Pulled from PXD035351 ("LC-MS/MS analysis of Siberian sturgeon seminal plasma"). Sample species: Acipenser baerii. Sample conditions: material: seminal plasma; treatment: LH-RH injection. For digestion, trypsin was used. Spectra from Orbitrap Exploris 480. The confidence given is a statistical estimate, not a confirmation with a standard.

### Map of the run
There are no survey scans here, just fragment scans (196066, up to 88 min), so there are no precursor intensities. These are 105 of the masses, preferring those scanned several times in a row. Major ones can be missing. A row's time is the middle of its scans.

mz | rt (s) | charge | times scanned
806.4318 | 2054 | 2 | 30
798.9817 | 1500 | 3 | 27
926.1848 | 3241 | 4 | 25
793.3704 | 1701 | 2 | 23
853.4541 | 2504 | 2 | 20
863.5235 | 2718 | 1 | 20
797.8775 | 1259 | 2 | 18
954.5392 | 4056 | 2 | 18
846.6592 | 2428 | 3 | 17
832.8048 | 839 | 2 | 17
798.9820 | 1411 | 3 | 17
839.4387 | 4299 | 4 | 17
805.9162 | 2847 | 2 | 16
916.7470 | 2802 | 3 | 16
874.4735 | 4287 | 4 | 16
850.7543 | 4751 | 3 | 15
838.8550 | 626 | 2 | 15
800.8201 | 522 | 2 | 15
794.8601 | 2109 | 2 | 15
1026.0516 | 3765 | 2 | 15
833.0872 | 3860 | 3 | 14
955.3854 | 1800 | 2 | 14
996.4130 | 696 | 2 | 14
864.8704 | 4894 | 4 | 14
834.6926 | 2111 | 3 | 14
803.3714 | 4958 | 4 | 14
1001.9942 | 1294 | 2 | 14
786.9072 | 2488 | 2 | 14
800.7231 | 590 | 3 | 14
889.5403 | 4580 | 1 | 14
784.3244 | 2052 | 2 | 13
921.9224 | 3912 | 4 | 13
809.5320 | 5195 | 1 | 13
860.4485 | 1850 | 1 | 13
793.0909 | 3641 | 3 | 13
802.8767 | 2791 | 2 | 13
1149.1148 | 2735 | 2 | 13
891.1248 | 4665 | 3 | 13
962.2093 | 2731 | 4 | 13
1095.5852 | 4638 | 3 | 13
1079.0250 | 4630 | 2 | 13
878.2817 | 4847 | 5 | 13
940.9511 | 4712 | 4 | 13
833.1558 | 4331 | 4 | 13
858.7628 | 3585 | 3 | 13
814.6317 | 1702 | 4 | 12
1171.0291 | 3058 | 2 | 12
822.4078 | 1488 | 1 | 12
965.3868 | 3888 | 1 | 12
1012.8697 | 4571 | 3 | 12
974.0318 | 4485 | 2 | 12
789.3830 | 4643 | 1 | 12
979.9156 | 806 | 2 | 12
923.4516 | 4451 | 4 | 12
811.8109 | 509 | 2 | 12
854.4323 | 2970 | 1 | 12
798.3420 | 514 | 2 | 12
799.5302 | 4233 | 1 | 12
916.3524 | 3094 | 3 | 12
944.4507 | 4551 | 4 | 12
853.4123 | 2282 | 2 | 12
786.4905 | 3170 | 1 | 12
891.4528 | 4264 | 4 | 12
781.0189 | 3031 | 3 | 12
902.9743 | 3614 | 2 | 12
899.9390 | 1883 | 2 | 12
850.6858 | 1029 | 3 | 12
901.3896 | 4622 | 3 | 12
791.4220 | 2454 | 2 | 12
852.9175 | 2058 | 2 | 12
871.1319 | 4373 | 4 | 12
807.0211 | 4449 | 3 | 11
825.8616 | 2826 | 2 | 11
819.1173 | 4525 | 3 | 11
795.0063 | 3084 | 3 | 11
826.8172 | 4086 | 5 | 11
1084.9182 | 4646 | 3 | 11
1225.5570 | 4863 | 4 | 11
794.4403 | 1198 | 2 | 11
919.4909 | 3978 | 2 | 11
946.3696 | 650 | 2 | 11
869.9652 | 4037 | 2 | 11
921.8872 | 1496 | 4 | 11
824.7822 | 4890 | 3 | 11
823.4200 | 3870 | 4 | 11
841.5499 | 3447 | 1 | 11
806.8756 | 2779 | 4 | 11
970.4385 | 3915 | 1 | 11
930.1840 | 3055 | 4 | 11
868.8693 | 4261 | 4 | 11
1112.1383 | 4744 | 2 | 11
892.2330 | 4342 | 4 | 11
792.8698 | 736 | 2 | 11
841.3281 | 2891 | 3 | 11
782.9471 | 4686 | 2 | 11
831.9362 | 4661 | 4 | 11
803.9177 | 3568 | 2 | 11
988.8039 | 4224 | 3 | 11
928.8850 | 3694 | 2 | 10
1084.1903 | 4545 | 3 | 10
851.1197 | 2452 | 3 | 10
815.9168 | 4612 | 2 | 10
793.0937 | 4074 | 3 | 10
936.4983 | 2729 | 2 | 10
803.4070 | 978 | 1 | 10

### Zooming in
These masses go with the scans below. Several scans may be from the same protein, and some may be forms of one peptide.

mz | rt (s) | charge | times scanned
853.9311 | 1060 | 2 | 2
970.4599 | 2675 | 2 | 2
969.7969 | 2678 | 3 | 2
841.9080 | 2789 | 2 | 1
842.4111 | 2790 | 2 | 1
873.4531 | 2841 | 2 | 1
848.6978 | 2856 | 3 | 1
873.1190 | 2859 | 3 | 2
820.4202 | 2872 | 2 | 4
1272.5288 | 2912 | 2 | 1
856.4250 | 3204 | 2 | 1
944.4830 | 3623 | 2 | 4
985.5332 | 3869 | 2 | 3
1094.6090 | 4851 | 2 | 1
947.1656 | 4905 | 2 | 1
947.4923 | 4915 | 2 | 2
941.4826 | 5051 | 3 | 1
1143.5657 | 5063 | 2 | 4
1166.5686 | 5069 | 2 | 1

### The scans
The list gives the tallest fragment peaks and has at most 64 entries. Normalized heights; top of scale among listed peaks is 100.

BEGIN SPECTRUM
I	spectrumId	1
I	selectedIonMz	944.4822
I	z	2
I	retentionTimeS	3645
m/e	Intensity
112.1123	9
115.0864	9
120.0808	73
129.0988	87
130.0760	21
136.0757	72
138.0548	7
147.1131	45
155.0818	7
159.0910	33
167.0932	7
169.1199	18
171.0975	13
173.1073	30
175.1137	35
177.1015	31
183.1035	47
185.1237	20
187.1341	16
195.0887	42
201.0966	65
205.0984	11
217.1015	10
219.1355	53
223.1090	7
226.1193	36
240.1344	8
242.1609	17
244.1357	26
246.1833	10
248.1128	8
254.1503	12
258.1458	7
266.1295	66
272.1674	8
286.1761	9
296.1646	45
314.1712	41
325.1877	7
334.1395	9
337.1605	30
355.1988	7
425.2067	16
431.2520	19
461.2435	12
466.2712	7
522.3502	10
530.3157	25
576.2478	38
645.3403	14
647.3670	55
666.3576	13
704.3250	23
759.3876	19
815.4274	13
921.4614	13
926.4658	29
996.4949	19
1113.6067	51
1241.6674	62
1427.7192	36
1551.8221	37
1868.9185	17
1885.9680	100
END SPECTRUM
What it could be:
1. GHAAPILYAAWAEAGYVK, strong
Ion assignments:
m/z 136.0757: immonium Y
m/z 266.1295: b3
m/z 147.1131: y1
m/z 195.0887: b2
m/z 1551.8221: y14
m/z 159.0910: immonium W
m/z 337.1605: b4
m/z 666.3576: y6
m/z 246.1833: y2
m/z 240.1344: AAP internal
m/z 248.1128: b3-H2O
m/z 466.2712: y4
m/z 167.0932: a2

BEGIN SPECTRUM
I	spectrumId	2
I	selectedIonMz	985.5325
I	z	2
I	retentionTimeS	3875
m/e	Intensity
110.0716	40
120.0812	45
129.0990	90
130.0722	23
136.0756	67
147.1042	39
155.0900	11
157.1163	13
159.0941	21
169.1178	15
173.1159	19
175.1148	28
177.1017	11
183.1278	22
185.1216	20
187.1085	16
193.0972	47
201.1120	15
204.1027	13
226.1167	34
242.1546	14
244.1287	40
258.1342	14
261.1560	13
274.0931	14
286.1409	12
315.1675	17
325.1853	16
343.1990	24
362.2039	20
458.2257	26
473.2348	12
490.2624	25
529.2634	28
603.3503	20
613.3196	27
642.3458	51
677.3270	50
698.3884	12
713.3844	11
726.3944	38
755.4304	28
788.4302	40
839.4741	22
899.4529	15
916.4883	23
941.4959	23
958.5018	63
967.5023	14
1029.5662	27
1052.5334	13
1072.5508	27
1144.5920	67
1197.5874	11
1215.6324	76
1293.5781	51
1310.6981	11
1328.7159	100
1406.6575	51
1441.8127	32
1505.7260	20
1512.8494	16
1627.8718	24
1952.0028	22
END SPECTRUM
What it could be:
1. DKVDAILADLQGQIQTNK, very strong
Ion assignments:
m/z 1328.7159: y12
m/z 1215.6324: y11
m/z 1144.5920: y10
m/z 642.3458: b6
m/z 788.4302: y7
m/z 244.1287: b2
m/z 226.1167: b2-H2O
m/z 1441.8127: y13
m/z 755.4304: b7
m/z 529.2634: b5
m/z 1029.5662: y9
m/z 458.2257: b4
m/z 490.2624: y4
m/z 343.1990: b3
m/z 1627.8718: y15
m/z 941.4959: b9
m/z 916.4883: y8
m/z 362.2039: y3
m/z 603.3503: y5
m/z 325.1853: b3-H2O
m/z 1512.8494: y14
m/z 899.4529: y8-NH3
m/z 261.1560: y2
m/z 473.2348: y4-NH3
m/z 286.1409: VDA internal
m/z 1310.6981: y12-H2O
m/z 713.3844: y6-H2O

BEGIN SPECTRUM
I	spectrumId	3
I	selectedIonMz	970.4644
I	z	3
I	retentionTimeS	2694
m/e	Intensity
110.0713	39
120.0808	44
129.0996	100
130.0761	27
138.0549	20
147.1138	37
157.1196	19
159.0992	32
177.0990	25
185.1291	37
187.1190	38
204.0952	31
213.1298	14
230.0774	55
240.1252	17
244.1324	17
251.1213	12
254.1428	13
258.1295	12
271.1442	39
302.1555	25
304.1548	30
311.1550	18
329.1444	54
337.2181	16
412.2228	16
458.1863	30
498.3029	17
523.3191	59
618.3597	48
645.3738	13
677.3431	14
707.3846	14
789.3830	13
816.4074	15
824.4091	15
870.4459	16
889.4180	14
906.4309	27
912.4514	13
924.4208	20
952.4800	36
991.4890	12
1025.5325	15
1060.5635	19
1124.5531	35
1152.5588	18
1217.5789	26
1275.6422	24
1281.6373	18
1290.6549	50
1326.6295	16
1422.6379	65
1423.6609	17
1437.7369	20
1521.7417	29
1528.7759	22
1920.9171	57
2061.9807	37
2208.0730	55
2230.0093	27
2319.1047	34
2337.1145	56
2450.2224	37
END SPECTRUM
What it could be:
1. NDVEIEGAQQSDLAFHQGWHFHLTK via the M+2 peak, very strong
Ion assignments:
m/z 2337.1145: y20
m/z 2208.0730: y19
m/z 230.0774: b2
m/z 329.1444: b3
m/z 1290.6549: y10
m/z 120.0808: immonium F
m/z 110.0713: immonium H
m/z 147.1138: y1
m/z 2450.2224: y21
m/z 2061.9807: y17-H2O
m/z 2319.1047: y20-H2O
m/z 458.1863: b4
m/z 1437.7369: y11
m/z 498.3029: y4
m/z 1025.5325: y8
m/z 645.3738: y5
m/z 912.4514: y15++

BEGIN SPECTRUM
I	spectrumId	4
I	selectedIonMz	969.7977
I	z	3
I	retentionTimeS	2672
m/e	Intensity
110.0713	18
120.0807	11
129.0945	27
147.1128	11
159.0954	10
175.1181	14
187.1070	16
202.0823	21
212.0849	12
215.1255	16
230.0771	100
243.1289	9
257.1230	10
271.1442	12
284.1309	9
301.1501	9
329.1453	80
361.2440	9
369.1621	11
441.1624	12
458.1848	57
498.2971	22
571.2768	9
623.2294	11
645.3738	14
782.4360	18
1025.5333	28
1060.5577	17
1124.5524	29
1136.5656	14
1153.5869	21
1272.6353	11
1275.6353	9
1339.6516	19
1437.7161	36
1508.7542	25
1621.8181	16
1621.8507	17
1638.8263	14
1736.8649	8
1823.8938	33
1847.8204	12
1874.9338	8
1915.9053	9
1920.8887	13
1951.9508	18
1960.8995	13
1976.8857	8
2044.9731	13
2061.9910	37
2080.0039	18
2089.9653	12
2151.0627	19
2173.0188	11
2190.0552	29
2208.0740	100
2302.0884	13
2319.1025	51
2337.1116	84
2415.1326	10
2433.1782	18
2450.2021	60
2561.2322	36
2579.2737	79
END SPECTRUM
What it could be:
1. NDVEIEGAQQSDLAFHQGWHFHLTK, very strong
Ion assignments:
m/z 230.0771: b2
m/z 2208.0740: y19
m/z 2337.1116: y20
m/z 329.1453: b3
m/z 2579.2737: y22
m/z 2450.2021: y21
m/z 458.1848: b4
m/z 2319.1025: y20-H2O
m/z 2061.9910: y17-H2O
m/z 2561.2322: y22-H2O
m/z 1437.7161: y11
m/z 1823.8938: y15
m/z 2190.0552: y19-H2O
m/z 1025.5333: y8
m/z 1508.7542: y12
m/z 498.2971: y4
m/z 202.0823: a2
m/z 1153.5869: y9
m/z 2151.0627: y18
m/z 1339.6516: y23++
m/z 782.4360: y6
m/z 1951.9508: y16
m/z 2080.0039: y17
m/z 2433.1782: y21-NH3
m/z 110.0713: immonium H
m/z 1621.8507: y13
m/z 645.3738: y5
m/z 1136.5656: y9-NH3
m/z 441.1624: b4-NH3
m/z 1272.6353: y10-H2O
m/z 147.1128: y1
m/z 120.0807: immonium F
m/z 257.1230: QQ internal
m/z 571.2768: b5
m/z 361.2440: y3
m/z 301.1501: a3
m/z 1736.8649: y14

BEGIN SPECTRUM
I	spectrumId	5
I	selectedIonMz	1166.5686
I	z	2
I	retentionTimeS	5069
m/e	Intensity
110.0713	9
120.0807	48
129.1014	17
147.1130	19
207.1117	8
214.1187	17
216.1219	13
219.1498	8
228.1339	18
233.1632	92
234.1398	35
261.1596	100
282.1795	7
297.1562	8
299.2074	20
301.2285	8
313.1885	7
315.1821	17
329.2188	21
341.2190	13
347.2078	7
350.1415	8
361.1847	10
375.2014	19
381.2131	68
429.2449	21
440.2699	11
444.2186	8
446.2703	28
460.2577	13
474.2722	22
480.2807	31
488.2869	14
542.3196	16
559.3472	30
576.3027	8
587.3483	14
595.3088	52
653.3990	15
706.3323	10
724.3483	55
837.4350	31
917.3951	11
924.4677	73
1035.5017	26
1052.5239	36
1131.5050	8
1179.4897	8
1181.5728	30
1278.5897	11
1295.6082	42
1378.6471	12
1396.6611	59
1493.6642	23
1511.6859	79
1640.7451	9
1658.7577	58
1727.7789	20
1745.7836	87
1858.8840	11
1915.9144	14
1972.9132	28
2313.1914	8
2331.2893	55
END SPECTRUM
What it could be:
1. LFVGGLSFDTNEQSLEDVFSK, very strong
Ion assignments:
m/z 261.1596: b2
m/z 233.1632: a2
m/z 1745.7836: y15
m/z 1511.6859: y13
m/z 924.4677: y8
m/z 381.2131: y3
m/z 1396.6611: y12
m/z 1658.7577: y14
m/z 724.3483: y6
m/z 595.3088: y5
m/z 120.0807: immonium F
m/z 1295.6082: y11
m/z 1052.5239: y9
m/z 480.2807: y4
m/z 837.4350: y7
m/z 1181.5728: y10
m/z 1972.9132: y18
m/z 1035.5017: y9-NH3
m/z 1493.6642: y13-H2O
m/z 474.2722: b5
m/z 1727.7789: y15-H2O
m/z 147.1130: y1
m/z 228.1339: GGL internal
m/z 214.1187: VGG internal
m/z 129.1014: y1-H2O
m/z 587.3483: b6
m/z 1378.6471: y12-H2O
m/z 1278.5897: y11-NH3
m/z 1858.8840: y16
m/z 361.1847: FVGG internal
m/z 706.3323: y6-H2O
m/z 1640.7451: y14-H2O

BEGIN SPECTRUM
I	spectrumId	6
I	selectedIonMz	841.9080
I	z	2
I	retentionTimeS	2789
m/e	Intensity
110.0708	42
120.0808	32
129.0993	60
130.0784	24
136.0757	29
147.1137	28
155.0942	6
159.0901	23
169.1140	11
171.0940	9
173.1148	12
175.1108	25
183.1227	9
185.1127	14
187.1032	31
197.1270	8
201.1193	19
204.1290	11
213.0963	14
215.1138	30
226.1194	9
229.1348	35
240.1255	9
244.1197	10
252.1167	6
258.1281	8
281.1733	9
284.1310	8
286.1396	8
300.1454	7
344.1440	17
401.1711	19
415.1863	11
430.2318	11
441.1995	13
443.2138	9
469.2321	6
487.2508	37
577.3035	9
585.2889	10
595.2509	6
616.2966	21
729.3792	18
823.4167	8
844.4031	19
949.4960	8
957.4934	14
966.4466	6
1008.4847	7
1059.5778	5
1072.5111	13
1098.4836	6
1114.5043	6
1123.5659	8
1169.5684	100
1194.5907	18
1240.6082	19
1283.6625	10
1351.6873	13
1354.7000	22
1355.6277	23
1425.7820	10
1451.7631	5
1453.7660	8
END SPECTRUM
What it could be:
1. VDIDAPDIDIEGPEGK, strong
Ion assignments:
m/z 1169.5684: y11
m/z 487.2508: y5
m/z 147.1137: y1
m/z 1355.6277: y13
m/z 616.2966: y6
m/z 844.4031: y8
m/z 1240.6082: y12
m/z 729.3792: y7
m/z 344.1440: DID internal
m/z 957.4934: y9
m/z 441.1995: PDID internal
m/z 1072.5111: y10
m/z 415.1863: DIDA internal
m/z 430.2318: y4
m/z 585.2889: y11++
m/z 443.2138: b4
m/z 469.2321: y5-H2O

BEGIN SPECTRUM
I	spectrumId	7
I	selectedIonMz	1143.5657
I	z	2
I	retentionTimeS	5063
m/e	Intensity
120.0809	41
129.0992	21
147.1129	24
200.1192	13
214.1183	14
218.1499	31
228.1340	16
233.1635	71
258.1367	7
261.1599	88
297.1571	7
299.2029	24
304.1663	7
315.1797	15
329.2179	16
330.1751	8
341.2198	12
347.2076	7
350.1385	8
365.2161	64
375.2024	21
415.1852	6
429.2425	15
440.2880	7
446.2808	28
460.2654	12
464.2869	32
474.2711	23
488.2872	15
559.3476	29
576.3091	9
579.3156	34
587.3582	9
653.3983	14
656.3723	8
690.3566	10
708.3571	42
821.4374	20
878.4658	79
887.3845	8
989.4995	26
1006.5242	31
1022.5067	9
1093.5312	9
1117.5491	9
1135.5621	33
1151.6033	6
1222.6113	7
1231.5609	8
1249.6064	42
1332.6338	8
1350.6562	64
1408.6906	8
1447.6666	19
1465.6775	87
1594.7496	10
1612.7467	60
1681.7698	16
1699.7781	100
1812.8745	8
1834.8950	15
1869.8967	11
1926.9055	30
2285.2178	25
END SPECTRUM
What it could be:
1. LFVGGLSFDTNEQGLEDVFAK, very strong
Ion assignments:
m/z 1699.7781: y15
m/z 261.1599: b2
m/z 878.4658: y8
m/z 233.1635: a2
m/z 1350.6562: y12
m/z 365.2161: y3
m/z 1612.7467: y14
m/z 708.3571: y6
m/z 1249.6064: y11
m/z 120.0809: immonium F
m/z 579.3156: y5
m/z 1135.5621: y10
m/z 464.2869: y4
m/z 1006.5242: y9
m/z 218.1499: y2
m/z 1926.9055: y18
m/z 989.4995: y9-NH3
m/z 147.1129: y1
m/z 474.2711: b5
m/z 821.4374: y7
m/z 1681.7698: y15-H2O
m/z 228.1340: GGL internal
m/z 214.1183: VGG internal
m/z 1869.8967: y17
m/z 1594.7496: y14-H2O
m/z 1117.5491: y10-H2O
m/z 587.3582: b6
m/z 1332.6338: y12-H2O
m/z 656.3723: b7-H2O
m/z 1812.8745: y16
m/z 1408.6906: b13
m/z 304.1663: FVG internal
m/z 347.2076: y3-H2O
m/z 415.1852: GLED internal

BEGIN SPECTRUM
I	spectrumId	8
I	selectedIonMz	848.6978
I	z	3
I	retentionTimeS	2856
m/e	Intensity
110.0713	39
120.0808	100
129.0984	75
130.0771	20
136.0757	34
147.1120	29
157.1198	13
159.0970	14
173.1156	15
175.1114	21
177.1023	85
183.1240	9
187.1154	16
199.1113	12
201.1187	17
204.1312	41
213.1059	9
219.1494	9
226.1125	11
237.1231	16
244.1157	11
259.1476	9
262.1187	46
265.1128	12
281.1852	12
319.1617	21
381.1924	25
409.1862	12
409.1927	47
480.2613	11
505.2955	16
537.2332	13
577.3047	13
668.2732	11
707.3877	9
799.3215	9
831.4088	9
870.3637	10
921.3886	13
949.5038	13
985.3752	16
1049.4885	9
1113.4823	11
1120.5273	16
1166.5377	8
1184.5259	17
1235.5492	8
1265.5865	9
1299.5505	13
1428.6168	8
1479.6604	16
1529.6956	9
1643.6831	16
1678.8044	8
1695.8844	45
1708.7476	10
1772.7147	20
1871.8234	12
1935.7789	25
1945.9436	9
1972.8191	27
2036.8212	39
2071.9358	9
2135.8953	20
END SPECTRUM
What it could be:
1. GFGFVTYENTEDAKDAMMAM[+15.9949]N[+0.9840]GK, strong
Ion assignments:
m/z 120.0808: immonium F
m/z 177.1023: a2
m/z 262.1187: b3
m/z 204.1312: y2
m/z 2036.8212: y18
m/z 136.0757: immonium Y
m/z 147.1120: y1
m/z 1972.8191: y18-CH4SO
m/z 1935.7789: y17
m/z 381.1924: a4
m/z 319.1617: y3
m/z 2135.8953: y19
m/z 1772.7147: y16
m/z 1184.5259: y11
m/z 985.3752: y9
m/z 1643.6831: y15
m/z 537.2332: y5
m/z 1299.5505: y12
m/z 409.1862: b4
m/z 668.2732: y6
m/z 1113.4823: y10
m/z 870.3637: y8
m/z 799.3215: y7

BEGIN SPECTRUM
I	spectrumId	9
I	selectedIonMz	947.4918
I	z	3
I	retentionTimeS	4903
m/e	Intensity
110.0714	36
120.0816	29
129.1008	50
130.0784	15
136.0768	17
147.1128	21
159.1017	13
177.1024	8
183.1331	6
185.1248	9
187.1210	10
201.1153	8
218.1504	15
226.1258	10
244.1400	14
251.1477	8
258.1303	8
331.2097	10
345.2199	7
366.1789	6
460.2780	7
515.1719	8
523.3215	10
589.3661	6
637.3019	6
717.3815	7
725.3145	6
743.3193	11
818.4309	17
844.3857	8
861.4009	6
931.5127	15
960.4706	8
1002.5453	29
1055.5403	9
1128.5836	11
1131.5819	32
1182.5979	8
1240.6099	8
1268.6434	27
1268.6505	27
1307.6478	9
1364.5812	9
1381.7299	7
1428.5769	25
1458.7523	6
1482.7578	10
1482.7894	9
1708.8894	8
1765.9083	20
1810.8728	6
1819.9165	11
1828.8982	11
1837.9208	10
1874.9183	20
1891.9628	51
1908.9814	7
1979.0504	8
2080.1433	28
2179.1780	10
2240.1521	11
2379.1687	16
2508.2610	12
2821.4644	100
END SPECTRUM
What it could be:
1. QSDSDKVTVIGAGVTLHEALTAADELAK via the M+1 peak, very strong
Ion assignments:
m/z 1891.9628: b19-NH3
m/z 129.1008: y1-H2O
m/z 110.0714: immonium H
m/z 1131.5819: y11
m/z 1002.5453: y10
m/z 2080.1433: y21
m/z 1268.6505: y12
m/z 147.1128: y1
m/z 818.4309: y8
m/z 218.1504: y2
m/z 931.5127: y9
m/z 1819.9165: b18-H2O
m/z 743.3193: b7-NH3
m/z 2179.1780: y22
m/z 1837.9208: b18
m/z 1482.7894: y14
m/z 1055.5403: b10-H2O
m/z 960.4706: b9
m/z 1979.0504: y20
m/z 515.1719: b5-H2O
m/z 1708.8894: b17
m/z 1240.6099: b13-H2O
m/z 460.2780: y4
m/z 1381.7299: y13
m/z 1908.9814: b19
m/z 717.3815: y7
m/z 861.4009: b8
m/z 1458.7523: b15

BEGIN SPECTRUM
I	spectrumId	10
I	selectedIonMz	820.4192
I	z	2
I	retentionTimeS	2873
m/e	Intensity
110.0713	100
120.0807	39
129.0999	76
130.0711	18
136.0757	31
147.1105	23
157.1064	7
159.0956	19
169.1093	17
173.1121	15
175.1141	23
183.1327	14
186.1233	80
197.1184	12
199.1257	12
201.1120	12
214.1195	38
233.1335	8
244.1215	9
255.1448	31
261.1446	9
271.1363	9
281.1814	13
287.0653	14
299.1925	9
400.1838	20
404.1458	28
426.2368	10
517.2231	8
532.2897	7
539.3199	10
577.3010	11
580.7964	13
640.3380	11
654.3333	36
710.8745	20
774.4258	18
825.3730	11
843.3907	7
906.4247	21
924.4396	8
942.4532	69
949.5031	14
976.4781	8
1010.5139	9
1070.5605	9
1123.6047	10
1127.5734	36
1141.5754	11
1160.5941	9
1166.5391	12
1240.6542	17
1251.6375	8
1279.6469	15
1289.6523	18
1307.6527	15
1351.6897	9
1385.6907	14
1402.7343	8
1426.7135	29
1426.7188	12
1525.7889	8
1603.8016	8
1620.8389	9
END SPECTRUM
What it could be:
1. NVGELGKPNTLIC[+45.9877]HV, very strong
Ion assignments:
m/z 110.0713: immonium H
m/z 186.1233: a2
m/z 942.4532: y8
m/z 214.1195: b2
m/z 1127.5734: y10
m/z 255.1448: y2
m/z 404.1458: y3
m/z 400.1838: b4
m/z 1240.6542: y11
m/z 1385.6907: b13
m/z 287.0653: C[+45.9877]H internal
m/z 1426.7188: y13
m/z 1123.6047: b11
m/z 426.2368: PNTL internal
m/z 539.3199: PNTLI internal
m/z 1351.6897: y12-H2O
m/z 1070.5605: y9
m/z 1010.5139: b10
m/z 271.1363: b3
m/z 924.4396: y8-H2O
m/z 1525.7889: y14
m/z 517.2231: y4

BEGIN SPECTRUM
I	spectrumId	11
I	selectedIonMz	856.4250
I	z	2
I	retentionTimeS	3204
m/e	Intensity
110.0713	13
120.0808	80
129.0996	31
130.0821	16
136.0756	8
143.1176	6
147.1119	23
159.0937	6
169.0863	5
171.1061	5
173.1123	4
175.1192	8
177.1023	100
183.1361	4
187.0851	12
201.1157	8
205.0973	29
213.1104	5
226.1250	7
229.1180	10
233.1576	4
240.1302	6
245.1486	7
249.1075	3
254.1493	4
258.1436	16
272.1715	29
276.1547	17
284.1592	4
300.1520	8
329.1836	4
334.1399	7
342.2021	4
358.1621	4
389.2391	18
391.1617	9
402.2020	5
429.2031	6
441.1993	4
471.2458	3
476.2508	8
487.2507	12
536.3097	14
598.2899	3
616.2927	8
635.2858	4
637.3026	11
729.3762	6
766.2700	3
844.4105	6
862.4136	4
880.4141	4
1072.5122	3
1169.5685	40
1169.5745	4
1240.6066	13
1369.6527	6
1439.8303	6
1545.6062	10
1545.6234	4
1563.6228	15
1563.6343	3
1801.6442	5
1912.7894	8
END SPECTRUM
What it could be:
1. LDIEAPDIDIEGPEGK via the M+1 peak, very strong
Ion assignments:
m/z 1169.5685: y11
m/z 147.1119: y1
m/z 1240.6066: y12
m/z 487.2507: y5
m/z 229.1180: b2
m/z 616.2927: y6
m/z 844.4105: y8
m/z 1369.6527: y13
m/z 729.3762: y7
m/z 342.2021: b3
m/z 1072.5122: y10
m/z 471.2458: b4

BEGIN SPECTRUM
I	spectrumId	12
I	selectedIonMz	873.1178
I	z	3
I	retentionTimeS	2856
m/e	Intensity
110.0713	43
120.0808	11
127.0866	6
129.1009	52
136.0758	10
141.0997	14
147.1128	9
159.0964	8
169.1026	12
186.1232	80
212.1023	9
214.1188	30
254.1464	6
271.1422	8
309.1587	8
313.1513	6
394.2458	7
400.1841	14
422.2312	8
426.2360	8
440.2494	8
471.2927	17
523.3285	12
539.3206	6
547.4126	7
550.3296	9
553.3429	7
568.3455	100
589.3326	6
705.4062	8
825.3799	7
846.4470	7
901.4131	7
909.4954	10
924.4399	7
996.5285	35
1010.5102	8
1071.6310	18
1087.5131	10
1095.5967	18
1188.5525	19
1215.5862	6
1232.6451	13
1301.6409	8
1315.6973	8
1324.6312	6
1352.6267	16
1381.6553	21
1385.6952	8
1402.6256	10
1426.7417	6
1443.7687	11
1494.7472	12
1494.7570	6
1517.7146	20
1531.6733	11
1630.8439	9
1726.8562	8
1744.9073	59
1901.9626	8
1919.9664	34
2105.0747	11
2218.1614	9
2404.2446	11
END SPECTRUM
Against scan 10, the neutral mass is about 977.51 Da heavier. The peaks in common include that scan's b2, b3, b4 and b13. Moved by the same mass: scan 10's y2 to 1232.6451 (y11 here), y3 to 1381.6553 (y12 here), y4 to 1494.7472 (y13 here), y8 to 1919.9664 (y17 here), y10 to 2105.0747 (y19 here).
What it could be:
1. NVGELGKPNTLIC[+45.9877]HVSGFHPPNIK, very strong
Ion assignments:
m/z 568.3455: y5
m/z 186.1232: a2
m/z 129.1009: y1-H2O
m/z 110.0713: immonium H
m/z 996.5285: y9
m/z 1919.9664: y17
m/z 214.1188: b2
m/z 1381.6553: y12
m/z 1095.5967: y10
m/z 471.2927: y4
m/z 400.1841: b4
m/z 1232.6451: y11
m/z 1494.7472: y13
m/z 2404.2446: y22
m/z 2105.0747: y19
m/z 120.0808: immonium F
m/z 212.1023: PN internal
m/z 147.1128: y1
m/z 2218.1614: y20
m/z 309.1587: PPN internal
m/z 705.4062: y6
m/z 1901.9626: y17-H2O
m/z 1385.6952: b13
m/z 271.1422: b3
m/z 426.2360: PNTL internal
m/z 313.1513: PNT internal
m/z 539.3206: PNTLI internal

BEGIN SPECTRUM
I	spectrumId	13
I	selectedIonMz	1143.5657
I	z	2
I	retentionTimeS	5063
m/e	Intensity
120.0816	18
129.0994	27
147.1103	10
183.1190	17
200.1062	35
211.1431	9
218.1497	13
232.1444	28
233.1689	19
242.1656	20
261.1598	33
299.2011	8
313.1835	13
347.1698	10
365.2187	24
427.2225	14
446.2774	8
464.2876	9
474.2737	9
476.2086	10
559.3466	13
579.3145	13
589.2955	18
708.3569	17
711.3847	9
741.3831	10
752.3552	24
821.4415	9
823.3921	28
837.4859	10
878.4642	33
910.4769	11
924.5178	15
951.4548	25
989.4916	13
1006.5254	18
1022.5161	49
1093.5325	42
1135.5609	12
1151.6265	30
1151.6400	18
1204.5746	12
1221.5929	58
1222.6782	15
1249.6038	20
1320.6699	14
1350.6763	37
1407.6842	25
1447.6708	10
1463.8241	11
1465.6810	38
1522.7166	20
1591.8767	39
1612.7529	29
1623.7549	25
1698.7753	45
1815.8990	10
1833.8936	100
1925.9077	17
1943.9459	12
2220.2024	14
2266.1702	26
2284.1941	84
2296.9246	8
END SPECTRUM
The same precursor as scan 7 and at about the same time. Shared peaks include that scan's y4, y5, y6, y8, y9, y10, y11 and y14.
What it could be:
1. LFVGGLSFDTNEQGLEDVFAK, very strong
Ion assignments:
m/z 1465.6810: b14
m/z 261.1598: b2
m/z 878.4642: y8
m/z 1612.7529: y14
m/z 365.2187: y3
m/z 1249.6038: y11
m/z 233.1689: a2
m/z 120.0816: immonium F
m/z 1006.5254: y9
m/z 708.3569: y6
m/z 579.3145: y5
m/z 989.4916: y9-NH3
m/z 218.1497: y2
m/z 1135.5609: y10
m/z 147.1103: y1
m/z 1447.6708: b14-H2O
m/z 474.2737: b5
m/z 464.2876: y4
m/z 446.2774: y4-H2O

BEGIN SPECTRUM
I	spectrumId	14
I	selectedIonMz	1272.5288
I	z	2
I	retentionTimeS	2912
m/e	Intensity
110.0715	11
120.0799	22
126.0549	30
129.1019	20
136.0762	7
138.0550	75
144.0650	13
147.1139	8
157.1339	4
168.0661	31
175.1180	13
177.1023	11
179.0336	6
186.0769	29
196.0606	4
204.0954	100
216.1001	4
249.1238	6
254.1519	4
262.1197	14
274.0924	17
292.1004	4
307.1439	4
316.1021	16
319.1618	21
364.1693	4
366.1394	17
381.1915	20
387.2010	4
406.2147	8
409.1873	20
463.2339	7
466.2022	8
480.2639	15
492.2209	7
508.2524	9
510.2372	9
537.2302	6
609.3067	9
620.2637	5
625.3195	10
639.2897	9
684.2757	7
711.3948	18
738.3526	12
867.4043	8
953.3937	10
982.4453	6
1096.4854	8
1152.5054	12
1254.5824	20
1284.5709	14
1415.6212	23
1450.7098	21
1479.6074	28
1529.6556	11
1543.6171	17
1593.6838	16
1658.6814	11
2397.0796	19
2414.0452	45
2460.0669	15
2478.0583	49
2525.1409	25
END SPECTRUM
The same neutral mass as scan 8, in a different charge state. Shared peaks include scan 8's b3, b4, y1, y3 and y5.
What it could be:
1. GFGFVTYENTEDAKDAMMAM[+15.9949]N[+0.9840]GK, moderate
Ion assignments:
m/z 120.0799: immonium F
m/z 319.1618: y3
m/z 381.1915: a4
m/z 409.1873: b4
m/z 129.1019: y1-H2O
m/z 480.2639: a5
m/z 262.1197: b3
m/z 1529.6556: y14
m/z 177.1023: a2
m/z 609.3067: b6
m/z 508.2524: b5
m/z 466.2022: y4
m/z 147.1139: y1
m/z 136.0762: immonium Y
m/z 537.2302: y5

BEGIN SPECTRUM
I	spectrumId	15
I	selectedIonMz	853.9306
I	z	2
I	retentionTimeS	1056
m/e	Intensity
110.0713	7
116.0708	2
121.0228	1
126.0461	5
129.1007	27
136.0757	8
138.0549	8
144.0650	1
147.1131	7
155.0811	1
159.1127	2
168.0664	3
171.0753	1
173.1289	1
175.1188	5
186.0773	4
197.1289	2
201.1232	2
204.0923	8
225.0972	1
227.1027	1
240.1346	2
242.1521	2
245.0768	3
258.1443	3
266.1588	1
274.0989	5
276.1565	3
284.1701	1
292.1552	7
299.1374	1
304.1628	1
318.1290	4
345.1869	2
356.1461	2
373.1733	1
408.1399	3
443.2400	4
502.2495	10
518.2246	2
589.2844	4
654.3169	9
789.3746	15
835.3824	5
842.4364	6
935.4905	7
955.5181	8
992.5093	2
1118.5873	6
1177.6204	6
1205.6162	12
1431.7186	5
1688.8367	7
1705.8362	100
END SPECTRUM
What it could be:
1. TSRPETAVLYSPEEK, weak
2. TSRPETAVIYSPEEK, weak
Mass alone cannot separate the I and L versions.
Ion assignments, assuming the first:
m/z 129.1007: y1-H2O
m/z 1205.6162: b11
m/z 502.2495: y4
m/z 654.3169: b6-H2O
m/z 136.0757: immonium Y
m/z 955.5181: b9
m/z 147.1131: y1
m/z 1177.6204: a11
m/z 1118.5873: b10
m/z 842.4364: b8
m/z 1431.7186: b13
m/z 589.2844: y5
m/z 258.1443: y2-H2O
m/z 276.1565: y2
m/z 356.1461: PEE internal
m/z 345.1869: b3
m/z 171.0753: b2-H2O

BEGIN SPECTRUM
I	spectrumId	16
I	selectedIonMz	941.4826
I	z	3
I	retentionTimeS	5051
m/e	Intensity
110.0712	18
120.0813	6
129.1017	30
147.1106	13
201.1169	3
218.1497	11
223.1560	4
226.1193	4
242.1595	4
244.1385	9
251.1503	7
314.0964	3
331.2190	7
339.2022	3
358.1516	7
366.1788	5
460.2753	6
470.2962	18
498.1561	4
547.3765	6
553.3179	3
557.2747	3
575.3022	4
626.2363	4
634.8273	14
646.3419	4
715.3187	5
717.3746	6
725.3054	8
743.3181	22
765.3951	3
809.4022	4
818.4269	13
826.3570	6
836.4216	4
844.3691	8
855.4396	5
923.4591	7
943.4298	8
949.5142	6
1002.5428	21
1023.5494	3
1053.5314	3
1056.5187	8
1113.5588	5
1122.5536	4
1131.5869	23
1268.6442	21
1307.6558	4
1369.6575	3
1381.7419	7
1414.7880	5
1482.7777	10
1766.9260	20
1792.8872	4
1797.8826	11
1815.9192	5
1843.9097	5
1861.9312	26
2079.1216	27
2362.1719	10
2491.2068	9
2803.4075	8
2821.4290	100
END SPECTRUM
What it could be:
1. [-17.0265]-QSDSDKVTVIGAGVTLHEALTAADELAK, very strong
Ion assignments:
m/z 129.1017: y1-H2O
m/z 1131.5869: y11
m/z 743.3181: b7
m/z 1268.6442: y12
m/z 1002.5428: y10
m/z 1766.9260: y18
m/z 110.0712: immonium H
m/z 634.8273: y12++
m/z 147.1106: y1
m/z 818.4269: y8
m/z 218.1497: y2
m/z 1482.7777: y14
m/z 725.3054: b7-H2O
m/z 844.3691: b8
m/z 1056.5187: b10
m/z 943.4298: b9
m/z 251.1503: LH internal
m/z 1381.7419: y13
m/z 826.3570: b8-H2O
m/z 717.3746: y7
m/z 460.2753: y4
m/z 646.3419: y6
m/z 626.2363: b6-H2O
m/z 575.3022: y5
m/z 223.1560: LH-CO internal
m/z 557.2747: b11++
m/z 314.0964: b3
m/z 1053.5314: b21++

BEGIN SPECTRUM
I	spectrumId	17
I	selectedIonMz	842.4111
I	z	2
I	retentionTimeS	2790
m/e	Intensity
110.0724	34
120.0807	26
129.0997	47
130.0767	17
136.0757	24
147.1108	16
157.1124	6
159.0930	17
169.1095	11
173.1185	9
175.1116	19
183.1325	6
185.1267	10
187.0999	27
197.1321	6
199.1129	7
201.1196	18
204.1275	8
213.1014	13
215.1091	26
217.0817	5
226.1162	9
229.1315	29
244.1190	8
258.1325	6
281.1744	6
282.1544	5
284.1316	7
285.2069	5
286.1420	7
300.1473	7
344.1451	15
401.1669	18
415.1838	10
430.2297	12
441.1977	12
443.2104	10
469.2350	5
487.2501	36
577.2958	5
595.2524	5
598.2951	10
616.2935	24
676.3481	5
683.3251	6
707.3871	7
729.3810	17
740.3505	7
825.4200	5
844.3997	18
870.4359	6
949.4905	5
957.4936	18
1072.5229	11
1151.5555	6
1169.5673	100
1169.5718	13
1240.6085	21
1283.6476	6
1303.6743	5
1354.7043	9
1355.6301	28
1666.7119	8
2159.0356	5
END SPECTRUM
What it could be:
1. VDIDAPDIDIEGPEGK via the M+1 peak, strong
Ion assignments:
m/z 1169.5673: y11
m/z 487.2501: y5
m/z 1355.6301: y13
m/z 616.2935: y6
m/z 1240.6085: y12
m/z 844.3997: y8
m/z 957.4936: y9
m/z 729.3810: y7
m/z 147.1108: y1
m/z 344.1451: DID internal
m/z 430.2297: y4
m/z 441.1977: PDID internal
m/z 1072.5229: y10
m/z 443.2104: b4
m/z 415.1838: DIDA internal
m/z 683.3251: PDIDIE internal
m/z 1151.5555: y11-H2O
m/z 469.2350: y5-H2O

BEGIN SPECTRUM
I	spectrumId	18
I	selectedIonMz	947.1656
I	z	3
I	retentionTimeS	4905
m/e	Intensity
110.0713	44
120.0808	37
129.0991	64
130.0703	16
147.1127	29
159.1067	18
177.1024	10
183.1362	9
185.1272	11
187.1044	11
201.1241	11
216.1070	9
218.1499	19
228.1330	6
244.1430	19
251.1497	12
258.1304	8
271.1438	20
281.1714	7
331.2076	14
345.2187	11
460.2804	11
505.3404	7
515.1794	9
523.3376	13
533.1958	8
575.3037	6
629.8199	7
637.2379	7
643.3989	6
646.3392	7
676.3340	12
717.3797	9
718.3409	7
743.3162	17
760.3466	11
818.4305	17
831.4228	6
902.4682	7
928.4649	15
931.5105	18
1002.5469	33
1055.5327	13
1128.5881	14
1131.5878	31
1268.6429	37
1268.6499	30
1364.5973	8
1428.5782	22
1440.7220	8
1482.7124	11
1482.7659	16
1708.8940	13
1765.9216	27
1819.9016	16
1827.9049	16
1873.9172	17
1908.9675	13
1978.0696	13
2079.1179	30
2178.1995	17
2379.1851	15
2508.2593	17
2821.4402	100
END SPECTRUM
Against scan 16, this peptide measures about 17.05 Da heavier. Shared peaks include that scan's y5, y6, y7, y8, y10, y11, y12 and y14.
What it could be:
1. QSDSDKVTVIGAGVTLHEALTAADELAK, very strong
Ion assignments:
m/z 110.0713: immonium H
m/z 1002.5469: y10
m/z 1131.5878: y11
m/z 1268.6499: y12
m/z 147.1127: y1
m/z 218.1499: y2
m/z 931.5105: y9
m/z 743.3162: b7-NH3
m/z 818.4305: y8
m/z 1482.7659: y14
m/z 1819.9016: b18-H2O
m/z 1908.9675: b19
m/z 1708.8940: b17
m/z 1055.5327: b10-H2O
m/z 760.3466: b7
m/z 460.2804: y4
m/z 201.1241: y2-NH3
m/z 515.1794: b5-H2O
m/z 717.3797: y7
m/z 1440.7220: b15-H2O
m/z 646.3392: y6
m/z 629.8199: b13++
m/z 228.1330: AGV internal
m/z 575.3037: y5

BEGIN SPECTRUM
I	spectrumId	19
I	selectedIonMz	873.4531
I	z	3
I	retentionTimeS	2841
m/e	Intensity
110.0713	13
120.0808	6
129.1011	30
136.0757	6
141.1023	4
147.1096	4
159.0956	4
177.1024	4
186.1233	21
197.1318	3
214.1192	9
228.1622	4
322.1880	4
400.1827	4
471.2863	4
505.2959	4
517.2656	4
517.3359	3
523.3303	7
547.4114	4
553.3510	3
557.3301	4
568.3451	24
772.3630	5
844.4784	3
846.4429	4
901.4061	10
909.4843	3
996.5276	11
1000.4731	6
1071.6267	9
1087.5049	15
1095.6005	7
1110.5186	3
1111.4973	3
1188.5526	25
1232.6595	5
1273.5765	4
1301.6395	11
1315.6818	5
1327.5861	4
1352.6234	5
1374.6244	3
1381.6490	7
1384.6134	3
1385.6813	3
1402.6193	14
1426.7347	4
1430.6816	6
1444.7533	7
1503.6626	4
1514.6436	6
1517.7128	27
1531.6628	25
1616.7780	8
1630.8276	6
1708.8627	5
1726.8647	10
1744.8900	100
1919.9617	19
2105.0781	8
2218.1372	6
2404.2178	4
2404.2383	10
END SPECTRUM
What it could be:
1. NVGELGKPNTLIC[+45.9877]HVSGFHPPNIK via the M+1 peak, very strong
Ion assignments:
m/z 129.1011: y1-H2O
m/z 568.3451: y5
m/z 186.1233: a2
m/z 1919.9617: y17
m/z 110.0713: immonium H
m/z 996.5276: y9
m/z 214.1192: b2
m/z 2105.0781: y19
m/z 1381.6490: y12
m/z 1095.6005: y10
m/z 120.0808: immonium F
m/z 2218.1372: y20
m/z 1232.6595: y11
m/z 1708.8627: b16
m/z 400.1827: b4
m/z 471.2863: y4
m/z 2404.2178: y22
m/z 1385.6813: b13
m/z 909.4843: b9

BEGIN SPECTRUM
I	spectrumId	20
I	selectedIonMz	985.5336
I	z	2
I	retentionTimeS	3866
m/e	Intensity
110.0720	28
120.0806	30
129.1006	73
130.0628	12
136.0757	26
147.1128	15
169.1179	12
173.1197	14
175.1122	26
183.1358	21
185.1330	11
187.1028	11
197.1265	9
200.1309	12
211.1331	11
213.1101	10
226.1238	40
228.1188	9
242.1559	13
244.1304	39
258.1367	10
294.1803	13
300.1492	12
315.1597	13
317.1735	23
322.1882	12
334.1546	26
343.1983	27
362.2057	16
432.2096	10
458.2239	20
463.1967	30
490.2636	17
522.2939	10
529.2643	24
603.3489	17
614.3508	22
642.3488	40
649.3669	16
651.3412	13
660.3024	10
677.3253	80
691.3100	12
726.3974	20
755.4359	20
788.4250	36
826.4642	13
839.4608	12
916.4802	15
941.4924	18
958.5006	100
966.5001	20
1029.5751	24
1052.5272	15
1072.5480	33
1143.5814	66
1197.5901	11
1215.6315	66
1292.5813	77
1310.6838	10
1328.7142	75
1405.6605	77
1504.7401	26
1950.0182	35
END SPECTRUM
The same precursor as scan 2 and at about the same time. The peaks in common include that scan's y3, y4, y5, y7, y8, y9, y11 and y12.
What it could be:
1. DKVDAILADLQGQIQTNK, very strong
Ion assignments:
m/z 1328.7142: y12
m/z 1215.6315: y11
m/z 642.3488: b6
m/z 244.1304: b2
m/z 788.4250: y7
m/z 343.1983: b3
m/z 1029.5751: y9
m/z 529.2643: b5
m/z 614.3508: a6
m/z 458.2239: b4
m/z 755.4359: b7
m/z 941.4924: b9
m/z 603.3489: y5
m/z 490.2636: y4
m/z 362.2057: y3
m/z 147.1128: y1
m/z 916.4802: y8
m/z 826.4642: b8
m/z 1310.6838: y12-H2O

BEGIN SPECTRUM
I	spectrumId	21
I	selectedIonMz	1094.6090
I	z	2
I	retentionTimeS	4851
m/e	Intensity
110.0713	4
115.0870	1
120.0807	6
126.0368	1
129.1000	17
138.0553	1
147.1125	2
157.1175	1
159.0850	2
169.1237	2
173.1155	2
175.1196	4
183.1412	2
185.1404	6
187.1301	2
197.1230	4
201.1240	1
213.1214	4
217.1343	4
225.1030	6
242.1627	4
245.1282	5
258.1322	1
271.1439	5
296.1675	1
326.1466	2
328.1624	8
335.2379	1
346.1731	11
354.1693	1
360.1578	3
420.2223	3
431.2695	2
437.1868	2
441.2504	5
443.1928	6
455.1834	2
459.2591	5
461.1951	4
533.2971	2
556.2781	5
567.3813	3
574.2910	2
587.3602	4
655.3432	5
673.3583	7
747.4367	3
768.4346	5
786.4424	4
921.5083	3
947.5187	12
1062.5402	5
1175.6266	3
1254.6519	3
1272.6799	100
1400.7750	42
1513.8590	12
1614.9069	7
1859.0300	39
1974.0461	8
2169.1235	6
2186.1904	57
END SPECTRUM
What it could be:
1. VIDPFTIKPLDAETIISSAR via the M+2 peak, very strong
Ion assignments:
m/z 1272.6799: y12
m/z 1400.7750: y13
m/z 1859.0300: y17
m/z 1513.8590: y14
m/z 947.5187: y9
m/z 1974.0461: y18
m/z 1614.9069: y15
m/z 673.3583: b6
m/z 120.0807: immonium F
m/z 1062.5402: y10
m/z 245.1282: PF internal
m/z 655.3432: b6-H2O
m/z 768.4346: b7-H2O
m/z 459.2591: PFTI internal
m/z 786.4424: b7
m/z 175.1196: y1
m/z 217.1343: PF-CO internal
m/z 921.5083: y17-NH3++
m/z 1175.6266: y11
m/z 1254.6519: y12-H2O
m/z 420.2223: y4
m/z 360.1578: DPF internal
m/z 747.4367: y7
m/z 533.2971: y5
m/z 201.1240: IS internal

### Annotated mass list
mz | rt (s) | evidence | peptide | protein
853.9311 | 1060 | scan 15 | TSRPETAVLYSPEEK (I or L uncertain) | Transketolase (A0A444UE56)
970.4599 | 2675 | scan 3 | NDVEIEGAQQSDLAFHQGWHFHLTK via the M+2 peak | b2m
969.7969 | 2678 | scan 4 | NDVEIEGAQQSDLAFHQGWHFHLTK | b2m
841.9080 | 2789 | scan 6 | VDIDAPDIDIEGPEGK | Neuroblast differentiation-associated protein AHNAK (A0AAD8CQ32)
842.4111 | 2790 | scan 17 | VDIDAPDIDIEGPEGK via the M+1 peak | Neuroblast differentiation-associated protein AHNAK (A0AAD8CQ32)
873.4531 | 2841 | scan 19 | NVGELGKPNTLIC[+45.9877]HVSGFHPPNIK via the M+1 peak | b2m
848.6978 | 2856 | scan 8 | GFGFVTYENTEDAKDAMMAM[+15.9949]N[+0.9840]GK | Cold-inducible RNA-binding protein (A0A662YNB1)
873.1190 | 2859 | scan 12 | NVGELGKPNTLIC[+45.9877]HVSGFHPPNIK | b2m
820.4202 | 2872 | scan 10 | NVGELGKPNTLIC[+45.9877]HV | b2m
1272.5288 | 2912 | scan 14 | GFGFVTYENTEDAKDAMMAM[+15.9949]N[+0.9840]GK (uncertain) | Cold-inducible RNA-binding protein (A0A662YNB1), if the peptide is right
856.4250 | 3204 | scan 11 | LDIEAPDIDIEGPEGK via the M+1 peak | Neuroblast differentiation-associated protein AHNAK (A0AAD8CQ32)
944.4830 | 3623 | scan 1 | GHAAPILYAAWAEAGYVK | a variant or close relative of Transketolase (A0A444UE56)
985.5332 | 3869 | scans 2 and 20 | DKVDAILADLQGQIQTNK | Transketolase (A0A444UE56)
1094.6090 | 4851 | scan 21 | VIDPFTIKPLDAETIISSAR via the M+2 peak | Transketolase (A0A444UE56)
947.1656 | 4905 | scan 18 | QSDSDKVTVIGAGVTLHEALTAADELAK | Transketolase (A0A444UE56)
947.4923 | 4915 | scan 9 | QSDSDKVTVIGAGVTLHEALTAADELAK via the M+1 peak | Transketolase (A0A444UE56)
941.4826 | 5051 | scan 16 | [-17.0265]-QSDSDKVTVIGAGVTLHEALTAADELAK | Transketolase (A0A444UE56)
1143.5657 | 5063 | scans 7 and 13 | LFVGGLSFDTNEQGLEDVFAK | Cold-inducible RNA-binding protein (A0A662YNB1)
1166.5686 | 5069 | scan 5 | LFVGGLSFDTNEQSLEDVFSK | Cold-inducible RNA-binding protein (A0A662YNB1)

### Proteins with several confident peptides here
- Scans 1, 2, 9, 15, 16, 18, 20 and 21: 5 peptides of Transketolase (EOD39_15017, A0A444UE56, Acipenser ruthenus) or of its close relatives.
- Scans 3, 4, 10, 12 and 19: 3 peptides of Beta-2-microglobulin (b2m, Q9PRF8, Acipenser baerii). These scans cover residues 36-59 and 65-89 of its 122 residues.
- Scans 5, 7, 8 and 13: 3 peptides of Cold-inducible RNA-binding protein (EOD39_14142, A0A662YNB1, Acipenser ruthenus). These scans cover residues 7-27, 47-69 and 252-272 of its 384 residues. Scan 14 may belong here too.
- Scans 6, 11 and 17: 2 peptides of Neuroblast differentiation-associated protein AHNAK (AOXY_G28073, A0AAD8CQ32, Acipenser oxyrinchus). These scans cover residues 2002-2017 and 2110-2125 of its 4343 residues.